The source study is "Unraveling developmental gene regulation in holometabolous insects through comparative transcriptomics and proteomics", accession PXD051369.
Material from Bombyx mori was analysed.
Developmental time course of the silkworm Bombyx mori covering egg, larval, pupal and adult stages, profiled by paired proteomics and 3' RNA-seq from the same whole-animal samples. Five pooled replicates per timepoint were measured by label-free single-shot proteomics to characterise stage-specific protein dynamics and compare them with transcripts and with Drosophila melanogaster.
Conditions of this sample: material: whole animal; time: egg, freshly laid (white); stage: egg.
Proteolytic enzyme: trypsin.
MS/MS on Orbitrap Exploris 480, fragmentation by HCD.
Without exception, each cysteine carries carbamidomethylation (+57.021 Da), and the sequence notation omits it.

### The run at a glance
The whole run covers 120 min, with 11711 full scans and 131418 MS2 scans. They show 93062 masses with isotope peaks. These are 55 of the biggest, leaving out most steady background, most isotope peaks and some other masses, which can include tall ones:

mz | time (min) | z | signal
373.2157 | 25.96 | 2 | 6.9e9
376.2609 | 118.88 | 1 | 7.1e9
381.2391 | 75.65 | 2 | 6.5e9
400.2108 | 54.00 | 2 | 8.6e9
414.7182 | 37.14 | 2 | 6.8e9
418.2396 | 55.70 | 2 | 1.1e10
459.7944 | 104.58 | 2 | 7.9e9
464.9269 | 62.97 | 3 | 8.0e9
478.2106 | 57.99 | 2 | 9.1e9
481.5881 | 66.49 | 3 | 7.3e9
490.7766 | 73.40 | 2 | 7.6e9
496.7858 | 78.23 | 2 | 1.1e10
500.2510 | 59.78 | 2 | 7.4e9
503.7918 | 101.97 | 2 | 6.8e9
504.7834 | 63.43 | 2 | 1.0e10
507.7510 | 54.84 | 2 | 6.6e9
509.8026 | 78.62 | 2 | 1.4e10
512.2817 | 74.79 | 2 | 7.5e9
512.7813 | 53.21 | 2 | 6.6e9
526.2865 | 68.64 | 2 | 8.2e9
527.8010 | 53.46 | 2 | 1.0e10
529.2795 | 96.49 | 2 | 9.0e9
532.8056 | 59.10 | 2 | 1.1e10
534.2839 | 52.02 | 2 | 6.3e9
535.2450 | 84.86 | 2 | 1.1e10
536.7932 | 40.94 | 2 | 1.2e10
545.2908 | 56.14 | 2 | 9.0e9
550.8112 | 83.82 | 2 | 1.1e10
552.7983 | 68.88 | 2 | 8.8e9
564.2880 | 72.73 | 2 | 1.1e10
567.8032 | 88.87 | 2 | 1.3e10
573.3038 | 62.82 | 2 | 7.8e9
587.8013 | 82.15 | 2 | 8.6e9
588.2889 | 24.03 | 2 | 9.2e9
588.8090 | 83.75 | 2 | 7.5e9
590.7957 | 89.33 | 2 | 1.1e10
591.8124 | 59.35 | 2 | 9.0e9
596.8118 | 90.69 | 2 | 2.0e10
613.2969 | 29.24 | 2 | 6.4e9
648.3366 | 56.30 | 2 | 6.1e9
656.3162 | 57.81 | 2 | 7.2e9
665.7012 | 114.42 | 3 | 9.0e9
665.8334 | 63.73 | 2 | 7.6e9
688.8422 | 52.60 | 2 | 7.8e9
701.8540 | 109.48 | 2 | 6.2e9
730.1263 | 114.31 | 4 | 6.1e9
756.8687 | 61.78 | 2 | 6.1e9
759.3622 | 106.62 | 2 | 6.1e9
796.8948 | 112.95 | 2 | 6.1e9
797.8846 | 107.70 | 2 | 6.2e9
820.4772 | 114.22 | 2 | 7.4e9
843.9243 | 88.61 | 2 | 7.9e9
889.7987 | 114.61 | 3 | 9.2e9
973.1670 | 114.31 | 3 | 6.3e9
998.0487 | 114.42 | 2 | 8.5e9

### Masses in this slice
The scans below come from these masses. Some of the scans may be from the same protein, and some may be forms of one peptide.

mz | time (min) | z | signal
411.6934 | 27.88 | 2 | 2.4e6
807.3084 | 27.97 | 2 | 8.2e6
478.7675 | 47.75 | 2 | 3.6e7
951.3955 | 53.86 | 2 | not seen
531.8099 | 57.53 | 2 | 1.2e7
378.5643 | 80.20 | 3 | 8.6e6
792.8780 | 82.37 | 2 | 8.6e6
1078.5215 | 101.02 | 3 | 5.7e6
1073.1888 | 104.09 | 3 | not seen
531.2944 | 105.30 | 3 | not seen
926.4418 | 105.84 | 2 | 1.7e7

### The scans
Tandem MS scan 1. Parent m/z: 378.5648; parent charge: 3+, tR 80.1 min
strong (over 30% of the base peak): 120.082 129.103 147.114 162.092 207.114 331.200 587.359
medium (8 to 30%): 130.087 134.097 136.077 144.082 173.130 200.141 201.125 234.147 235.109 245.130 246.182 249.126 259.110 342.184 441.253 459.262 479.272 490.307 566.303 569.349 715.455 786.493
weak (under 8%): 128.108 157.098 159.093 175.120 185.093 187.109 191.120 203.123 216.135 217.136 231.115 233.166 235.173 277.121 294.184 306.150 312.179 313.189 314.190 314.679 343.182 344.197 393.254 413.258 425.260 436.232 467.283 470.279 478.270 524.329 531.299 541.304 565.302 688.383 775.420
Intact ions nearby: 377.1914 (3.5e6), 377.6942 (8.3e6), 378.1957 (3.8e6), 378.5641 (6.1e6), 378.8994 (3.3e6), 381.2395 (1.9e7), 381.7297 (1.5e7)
Annotation: 120.08 -> imm(F); 129.10 -> y1-H2O; 130.09 -> y1-NH3; 147.11 -> y1; 173.13 -> a2; 201.13 -> b2; 246.18 -> y2; 294.18 -> y5++; 342.18 -> int PPF; 344.20 -> int PFV; 393.25 -> y3; 441.25 -> int PPFV; 467.28 -> y8++; 470.28 -> int KPPF; 490.31 -> y4; 587.36 -> y5; 715.46 -> y6; 786.49 -> y7
First choice: ISFAKPPFVK (confidence 0.99)
Protein: THAP4-like heme-binding domain-containing protein (101735771, A0A8R2AVG6)

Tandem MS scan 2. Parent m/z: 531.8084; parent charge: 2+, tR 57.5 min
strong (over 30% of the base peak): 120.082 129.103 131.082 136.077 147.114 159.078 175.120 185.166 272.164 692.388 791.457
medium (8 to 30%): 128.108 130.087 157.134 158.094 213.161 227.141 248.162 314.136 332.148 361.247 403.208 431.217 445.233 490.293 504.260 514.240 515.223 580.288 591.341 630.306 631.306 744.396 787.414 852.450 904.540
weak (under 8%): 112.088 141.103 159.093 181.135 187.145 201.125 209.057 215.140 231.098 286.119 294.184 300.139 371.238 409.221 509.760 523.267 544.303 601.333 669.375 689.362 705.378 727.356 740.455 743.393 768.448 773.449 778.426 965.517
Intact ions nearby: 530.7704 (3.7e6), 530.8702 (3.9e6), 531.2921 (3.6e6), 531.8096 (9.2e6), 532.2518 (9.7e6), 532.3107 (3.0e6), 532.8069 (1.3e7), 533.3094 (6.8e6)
Annotation: 129.10 -> y1-H2O; 130.09 -> y1-NH3; 131.08 -> a2; 147.11 -> y1; 159.08 -> b2; 185.17 -> int LV-CO; 187.15 -> int IT-CO; 201.13 -> int VT; 213.16 -> int LV; 215.14 -> int IT; 231.10 -> int TE; 248.16 -> y2; 272.16 -> b3; 314.14 -> int TTE-H2O; 332.15 -> int TTE; 361.25 -> y3; 431.22 -> int VTTE; 445.23 -> int TTEI; 490.29 -> y4; 591.34 -> y5; 692.39 -> y6; 773.45 -> y7-H2O; 791.46 -> y7; 904.54 -> y8
First choice: SALVTTEITK (confidence 0.99)
Protein: Scolexin (100101171, Q1HPY5)

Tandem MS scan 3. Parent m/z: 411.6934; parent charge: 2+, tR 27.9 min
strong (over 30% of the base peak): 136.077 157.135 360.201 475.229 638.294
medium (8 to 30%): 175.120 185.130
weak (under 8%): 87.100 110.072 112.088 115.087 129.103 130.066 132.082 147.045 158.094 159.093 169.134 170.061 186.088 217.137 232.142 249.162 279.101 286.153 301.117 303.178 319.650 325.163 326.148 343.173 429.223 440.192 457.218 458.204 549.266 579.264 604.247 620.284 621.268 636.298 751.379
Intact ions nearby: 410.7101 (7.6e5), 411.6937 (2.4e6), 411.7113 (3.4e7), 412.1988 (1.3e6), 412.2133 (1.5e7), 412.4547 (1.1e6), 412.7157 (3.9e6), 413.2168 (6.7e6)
Annotation: 112.09 -> imm(R-NH3); 158.09 -> y1-NH3; 159.09 -> imm(W); 175.12 -> y1; 232.14 -> y2; 458.20 -> b4-H2O; 549.27 -> y5; 636.30 -> y6
First choice: WSTTDGR (confidence 0.65)
Protein: THAP4-like heme-binding domain-containing protein (101735771, A0A8R2AVG6), if the peptide is right

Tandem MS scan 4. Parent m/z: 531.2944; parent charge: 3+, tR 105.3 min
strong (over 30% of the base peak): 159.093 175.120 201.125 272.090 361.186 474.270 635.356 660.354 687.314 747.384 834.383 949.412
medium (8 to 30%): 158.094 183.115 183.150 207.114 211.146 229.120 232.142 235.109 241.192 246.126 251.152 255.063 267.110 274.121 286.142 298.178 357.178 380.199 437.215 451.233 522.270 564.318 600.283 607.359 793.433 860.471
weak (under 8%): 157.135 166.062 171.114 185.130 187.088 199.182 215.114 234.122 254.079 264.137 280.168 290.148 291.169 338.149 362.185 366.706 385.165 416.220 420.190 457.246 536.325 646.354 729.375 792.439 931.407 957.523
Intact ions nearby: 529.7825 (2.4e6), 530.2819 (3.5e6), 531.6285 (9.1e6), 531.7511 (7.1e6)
Annotation: 157.14 -> int AL-CO; 158.09 -> y1-NH3; 159.09 -> imm(W); 175.12 -> y1; 183.12 -> int IS-H2O; 183.15 -> int PI-CO; 185.13 -> int AL; 201.13 -> int IS; 211.15 -> int PI; 215.11 -> y2-NH3; 232.14 -> y2; 246.13 -> int SW-CO; 251.15 -> b2; 267.11 -> int HE; 274.12 -> int SW; 280.17 -> int PIS-H2O; 298.18 -> int PIS; 338.15 -> int HEA; 361.19 -> y3; 362.19 -> b3-H2O; 366.71 -> b7++; 380.20 -> b3; 451.23 -> b4; 457.25 -> y4-NH3; 474.27 -> y4; 536.33 -> a5; 564.32 -> b5; 607.36 -> a6; 635.36 -> b6; 660.35 -> y5; 729.38 -> y6-H2O; 747.38 -> y6; 860.47 -> y7; 957.52 -> y8
First choice: IHEALAPISWLEGR (confidence 0.99)
Protein: THAP4-like heme-binding domain-containing protein (101735771, A0A8R2AVG6)
Probable second peptide in the scan: IDFSYFDR/2 at m/z 531.75, with 229.12 -> b2; 290.15 -> y2; 437.22 -> y3; 600.28 -> y4; 687.31 -> y5; 834.38 -> y6; 949.41 -> y7

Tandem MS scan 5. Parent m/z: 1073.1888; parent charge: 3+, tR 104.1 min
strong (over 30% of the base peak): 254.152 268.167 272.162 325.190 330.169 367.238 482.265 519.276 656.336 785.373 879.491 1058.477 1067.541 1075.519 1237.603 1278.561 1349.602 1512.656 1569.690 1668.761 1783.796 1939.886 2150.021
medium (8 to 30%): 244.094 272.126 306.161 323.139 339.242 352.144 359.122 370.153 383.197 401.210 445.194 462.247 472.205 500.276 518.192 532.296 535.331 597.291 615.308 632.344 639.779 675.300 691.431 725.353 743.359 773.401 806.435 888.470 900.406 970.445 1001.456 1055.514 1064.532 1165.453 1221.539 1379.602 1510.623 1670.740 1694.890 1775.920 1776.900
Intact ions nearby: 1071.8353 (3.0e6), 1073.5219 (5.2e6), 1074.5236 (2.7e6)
Annotation: 244.09 -> int DQ; 254.15 -> b3-H2O; 268.17 -> int PIG; 272.13 -> int GVD; 272.16 -> b3; 306.16 -> y2; 325.19 -> int PNL; 330.17 -> int TLD; 359.12 -> int DDQ; 367.24 -> b4-H2O; 445.19 -> int TLDD; 462.25 -> y4; 472.21 -> int LDDQ; 482.27 -> b5-H2O; 500.28 -> b5; 519.28 -> y5; 535.33 -> int PNLPI; 597.29 -> b6-H2O; 615.31 -> b6; 639.78 -> y12++; 656.34 -> y6; 675.30 -> y13++; 725.35 -> b7-H2O; 743.36 -> b7; 785.37 -> y7; 900.41 -> y8; 970.45 -> y19++; 1001.46 -> y9; 1058.48 -> y10; 1067.54 -> b10; 1075.52 -> y21++; 1221.54 -> y11; 1237.60 -> y24++; 1278.56 -> y12; 1349.60 -> y13; 1512.66 -> y14; 1569.69 -> y15; 1668.76 -> y16; 1783.80 -> y17; 1939.89 -> y19; 2150.02 -> y21
First choice: VATLDDQPNLPIGVDVGYAGYGTDEHGGVMR picked at isotope +1 (confidence 0.99)
Protein: Scolexin (100101171, Q1HPY5)

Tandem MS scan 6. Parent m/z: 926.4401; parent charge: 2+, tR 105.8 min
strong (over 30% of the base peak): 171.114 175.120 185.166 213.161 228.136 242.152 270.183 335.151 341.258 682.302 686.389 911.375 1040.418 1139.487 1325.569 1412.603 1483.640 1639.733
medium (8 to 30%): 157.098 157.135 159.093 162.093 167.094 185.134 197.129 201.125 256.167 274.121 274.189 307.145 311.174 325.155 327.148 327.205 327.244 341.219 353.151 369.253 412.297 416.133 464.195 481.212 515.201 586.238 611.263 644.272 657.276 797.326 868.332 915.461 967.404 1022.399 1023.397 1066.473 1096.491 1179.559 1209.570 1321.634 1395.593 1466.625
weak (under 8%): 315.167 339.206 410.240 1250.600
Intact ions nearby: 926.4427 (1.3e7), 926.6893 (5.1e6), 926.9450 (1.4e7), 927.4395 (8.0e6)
Annotation: 157.10 -> int VG; 159.09 -> imm(W); 171.11 -> int VA; 175.12 -> y1; 185.17 -> a2; 213.16 -> b2; 228.14 -> int GVA; 256.17 -> int VGV; 270.18 -> b3; 274.12 -> int SW; 315.17 -> int GVAS; 327.21 -> int VGVA; 335.15 -> y2; 341.26 -> a4; 369.25 -> b4; 464.20 -> y3; 611.26 -> y4; 682.30 -> y5; 797.33 -> y6; 911.38 -> y7; 1022.40 -> y8-H2O; 1023.40 -> y8-NH3; 1040.42 -> y8; 1139.49 -> y9; 1325.57 -> y10; 1412.60 -> y11; 1483.64 -> y12; 1639.73 -> y14
First choice: LVGVASWVENDAFECR (confidence 0.99)
Protein: Scolexin (100101171, Q1HPY5)

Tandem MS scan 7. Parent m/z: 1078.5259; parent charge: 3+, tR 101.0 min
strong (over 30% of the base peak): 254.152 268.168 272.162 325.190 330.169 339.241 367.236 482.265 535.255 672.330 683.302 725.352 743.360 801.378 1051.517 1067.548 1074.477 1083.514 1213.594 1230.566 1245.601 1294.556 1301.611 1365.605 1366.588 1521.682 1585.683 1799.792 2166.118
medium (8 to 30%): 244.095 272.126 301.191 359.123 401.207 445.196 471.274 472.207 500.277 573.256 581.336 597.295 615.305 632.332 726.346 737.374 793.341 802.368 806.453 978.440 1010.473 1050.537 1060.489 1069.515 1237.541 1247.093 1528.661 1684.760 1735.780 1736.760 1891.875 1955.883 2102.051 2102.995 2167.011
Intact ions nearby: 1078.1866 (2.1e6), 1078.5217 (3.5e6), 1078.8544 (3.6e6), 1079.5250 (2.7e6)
Annotation: 244.10 -> int DQ; 254.15 -> b3-H2O; 268.17 -> int PIG; 272.13 -> int GVD; 272.16 -> b3; 325.19 -> int PNL; 330.17 -> int TLD; 359.12 -> int DDQ; 367.24 -> b4-H2O; 401.21 -> int ATLD; 445.20 -> int TLDD; 471.27 -> y5-CH4SO; 472.21 -> int LDDQ; 482.27 -> b5-H2O; 500.28 -> b5; 581.34 -> int PIGVDV; 597.30 -> b6-H2O; 615.31 -> b6; 672.33 -> y6; 683.30 -> y13++; 725.35 -> b7-H2O; 726.35 -> b7-NH3; 737.37 -> y7-CH4SO; 743.36 -> b7; 793.34 -> y15++; 801.38 -> y7; 978.44 -> y19++; 1010.47 -> y10-CH4SO; 1050.54 -> b10-NH3; 1051.52 -> y21-CH4SO++; 1067.55 -> b10; 1074.48 -> y10; 1083.51 -> y21++; 1213.59 -> y24-CH4SO++; 1230.57 -> y12-CH4SO; 1237.54 -> y11; 1245.60 -> y24++; 1294.56 -> y12; 1365.61 -> y13; 1521.68 -> y15-CH4SO; 1528.66 -> y14; 1585.68 -> y15; 1684.76 -> y16; 1735.78 -> y17-CH4SO; 1799.79 -> y17; 1891.88 -> y19-CH4SO; 1955.88 -> y19
First choice: VATLDDQPNLPIGVDVGYAGYGTDEHGGVM[Oxidation]R picked at isotope +1 (confidence 0.80); VATLDDQPNLPIGVDVGYAGYGTDEH[Oxidation]GGVMR picked at isotope +1 (confidence 0.10)
Protein: Scolexin (100101171, Q1HPY5)

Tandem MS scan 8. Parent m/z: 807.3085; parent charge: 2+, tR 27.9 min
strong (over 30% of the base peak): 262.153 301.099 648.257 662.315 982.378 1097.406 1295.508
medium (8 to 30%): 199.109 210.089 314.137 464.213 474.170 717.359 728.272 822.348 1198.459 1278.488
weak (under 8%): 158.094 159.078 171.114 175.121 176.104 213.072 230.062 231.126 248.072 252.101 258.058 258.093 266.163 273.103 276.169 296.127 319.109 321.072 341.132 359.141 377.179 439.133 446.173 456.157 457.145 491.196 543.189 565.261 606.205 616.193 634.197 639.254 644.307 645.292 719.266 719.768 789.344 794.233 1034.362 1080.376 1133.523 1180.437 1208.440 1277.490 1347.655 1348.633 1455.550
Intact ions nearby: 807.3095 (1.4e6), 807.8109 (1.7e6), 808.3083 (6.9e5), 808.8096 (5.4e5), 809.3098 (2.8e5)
Annotation: 158.09 -> y1-NH3; 159.08 -> b2; 171.11 -> int PT-CO; 175.12 -> y1; 199.11 -> int PT; 230.06 -> int SC-H2O; 248.07 -> int SC; 258.09 -> int CP; 262.15 -> y2; 296.13 -> int PTD-H2O; 301.10 -> b3-H2O; 314.14 -> int PTD; 319.11 -> b3; 321.07 -> int CC; 341.13 -> int CPT-H2O; 359.14 -> int CPT; 377.18 -> y3; 446.17 -> int SCPT; 464.21 -> y4; 474.17 -> int CPTD; 565.26 -> y5; 634.20 -> int PTDCC; 639.25 -> y11-H2O++; 644.31 -> y6-H2O; 645.29 -> y6-NH3; 648.26 -> y11++; 662.32 -> y6; 719.27 -> y12-H2O++; 719.77 -> y12-H2O++ 13C; 728.27 -> y12++; 822.35 -> y7; 982.38 -> y8; 1080.38 -> y9-NH3; 1097.41 -> y9; 1180.44 -> y10-H2O; 1198.46 -> y10; 1277.49 -> y11-H2O; 1278.49 -> y11-NH3; 1295.51 -> y11; 1455.55 -> y12
First choice: ASCPTDCCPTSDSR (confidence 0.99)
Protein: EGF-like domain-containing protein (A0A8R2QS72)

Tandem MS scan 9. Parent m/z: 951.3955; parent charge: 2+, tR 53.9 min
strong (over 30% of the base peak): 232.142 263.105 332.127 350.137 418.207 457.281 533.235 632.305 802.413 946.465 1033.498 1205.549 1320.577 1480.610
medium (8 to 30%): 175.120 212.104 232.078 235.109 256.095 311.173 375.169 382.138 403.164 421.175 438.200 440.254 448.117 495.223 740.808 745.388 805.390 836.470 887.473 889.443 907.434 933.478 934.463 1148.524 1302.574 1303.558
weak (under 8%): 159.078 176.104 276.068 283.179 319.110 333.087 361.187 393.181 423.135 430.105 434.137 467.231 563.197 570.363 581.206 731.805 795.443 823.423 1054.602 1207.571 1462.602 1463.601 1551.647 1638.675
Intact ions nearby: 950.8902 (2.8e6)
Annotation: 159.08 -> int SA; 175.12 -> y1; 232.08 -> int AC; 232.14 -> y2; 235.11 -> a2; 263.11 -> b2; 276.07 -> int CN[Deamidated]; 319.11 -> int SAC; 332.13 -> b3-H2O; 333.09 -> int CN[Deamidated]G; 350.14 -> b3; 361.19 -> y3; 393.18 -> a4; 403.16 -> b4-H2O; 418.21 -> y4; 421.18 -> b4; 434.14 -> int DSAC; 448.12 -> int CN[Deamidated]GD; 533.24 -> y5; 563.20 -> b5-H2O; 581.21 -> b5; 632.31 -> y6; 731.81 -> y15-H2O++; 740.81 -> y15++; 745.39 -> y7; 802.41 -> y8; 889.44 -> y9; 946.47 -> y10; 1033.50 -> y11; 1148.52 -> y12; 1205.55 -> y13; 1302.57 -> y14-H2O; 1303.56 -> y14-NH3; 1320.58 -> y14; 1462.60 -> y15-H2O; 1463.60 -> y15-H2O 13C; 1480.61 -> y15; 1551.65 -> y16; 1638.68 -> y17
First choice: FDSACN[Deamidated]GDSGSGLVDGEGR picked at isotope +1 (confidence 0.90)
Protein: Scolexin (100101171, Q1HPY5)

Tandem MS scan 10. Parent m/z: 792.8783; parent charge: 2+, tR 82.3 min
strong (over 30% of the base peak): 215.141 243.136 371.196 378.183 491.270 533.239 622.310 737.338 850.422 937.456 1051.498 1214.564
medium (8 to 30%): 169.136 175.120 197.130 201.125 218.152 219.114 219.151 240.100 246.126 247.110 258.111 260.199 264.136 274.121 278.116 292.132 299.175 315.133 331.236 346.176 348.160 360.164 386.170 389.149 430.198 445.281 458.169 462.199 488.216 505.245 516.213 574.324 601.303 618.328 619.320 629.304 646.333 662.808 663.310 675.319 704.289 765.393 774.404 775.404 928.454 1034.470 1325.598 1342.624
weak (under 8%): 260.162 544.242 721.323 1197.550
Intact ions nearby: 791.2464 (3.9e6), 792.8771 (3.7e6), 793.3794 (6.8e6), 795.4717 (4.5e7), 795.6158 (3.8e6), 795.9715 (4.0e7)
Annotation: 201.13 -> y2-NH3; 215.14 -> a2; 218.15 -> y2; 240.10 -> int EQ-H2O; 243.14 -> b2; 258.11 -> int EQ; 264.14 -> int QY-CO; 278.12 -> int YN; 292.13 -> int QY; 360.16 -> y6-H2O++; 371.20 -> b3; 378.18 -> y3; 430.20 -> int NSLD; 491.27 -> y4; 622.31 -> y5; 662.81 -> y11-H2O++; 663.31 -> y11-H2O++ 13C; 737.34 -> y6; 850.42 -> y7; 937.46 -> y8; 1034.47 -> y9-NH3; 1051.50 -> y9; 1214.56 -> y10; 1325.60 -> y11-NH3; 1342.62 -> y11
First choice: LEQYNSLDMICAK (confidence 0.99)
Protein: Scolexin (100101171, Q1HPY5)

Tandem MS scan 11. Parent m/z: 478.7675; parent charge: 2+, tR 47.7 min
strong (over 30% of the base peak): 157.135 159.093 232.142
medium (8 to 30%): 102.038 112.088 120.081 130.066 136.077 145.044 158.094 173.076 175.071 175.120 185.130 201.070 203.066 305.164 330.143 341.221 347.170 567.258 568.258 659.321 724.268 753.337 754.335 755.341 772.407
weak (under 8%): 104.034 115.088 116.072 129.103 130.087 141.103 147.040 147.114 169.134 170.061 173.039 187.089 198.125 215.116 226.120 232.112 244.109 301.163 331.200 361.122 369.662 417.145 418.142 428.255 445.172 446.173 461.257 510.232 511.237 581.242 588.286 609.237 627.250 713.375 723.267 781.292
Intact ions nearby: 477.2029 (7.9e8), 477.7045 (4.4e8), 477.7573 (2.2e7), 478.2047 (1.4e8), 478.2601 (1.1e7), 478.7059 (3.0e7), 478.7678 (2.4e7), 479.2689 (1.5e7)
Annotation: 129.10 -> y1-H2O; 130.09 -> y1-NH3; 147.11 -> y1; 157.14 -> a2; 185.13 -> b2; 341.22 -> y3; 428.26 -> y4; 588.29 -> y5; 659.32 -> y6; 713.38 -> b7; 772.41 -> y7
First choice: AIIACSPPK (confidence 0.99)
Protein: EGF-like domain-containing protein (A0A8R2QS72)

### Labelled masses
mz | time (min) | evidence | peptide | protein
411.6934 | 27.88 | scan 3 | WSTTDGR (uncertain) | THAP4-like heme-binding domain-containing protein (A0A8R2AVG6), if the peptide is right
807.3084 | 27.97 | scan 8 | ASCPTDCCPTSDSR | EGF-like domain-containing protein (A0A8R2QS72)
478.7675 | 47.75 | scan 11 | AIIACSPPK | EGF-like domain-containing protein (A0A8R2QS72)
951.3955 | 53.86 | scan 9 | FDSACN[Deamidated]GDSGSGLVDGEGR picked at isotope +1 | Scolexin (Q1HPY5)
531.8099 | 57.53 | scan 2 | SALVTTEITK | Scolexin (Q1HPY5)
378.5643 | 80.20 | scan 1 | ISFAKPPFVK | THAP4-like heme-binding domain-containing protein (A0A8R2AVG6)
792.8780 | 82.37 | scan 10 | LEQYNSLDMICAK | Scolexin (Q1HPY5)
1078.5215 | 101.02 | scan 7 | VATLDDQPNLPIGVDVGYAGYGTDEHGGVM[Oxidation]R picked at isotope +1 (site uncertain) | Scolexin (Q1HPY5)
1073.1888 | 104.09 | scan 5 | VATLDDQPNLPIGVDVGYAGYGTDEHGGVMR picked at isotope +1 | Scolexin (Q1HPY5)
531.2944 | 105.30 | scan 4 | IHEALAPISWLEGR | THAP4-like heme-binding domain-containing protein (A0A8R2AVG6)
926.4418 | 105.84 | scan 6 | LVGVASWVENDAFECR | Scolexin (Q1HPY5)

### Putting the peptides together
- Scans 1 and 4: 2 peptides of THAP4-like heme-binding domain-containing protein (101735771, A0A8R2AVG6). These scans cover residues 4-17 and 115-124 of its 163 residues. Scan 3 may belong here too.
- Scans 2, 5, 6, 7, 9 and 10: 5 peptides of Scolexin (100101171, Q1HPY5). These scans cover residues 36-45, 159-189, 208-220 and 226-260 of its 283 residues.
- Scans 8 and 11: 2 peptides of EGF-like domain-containing protein (A0A8R2QS72). These scans cover residues 36-58 of its 2411 residues.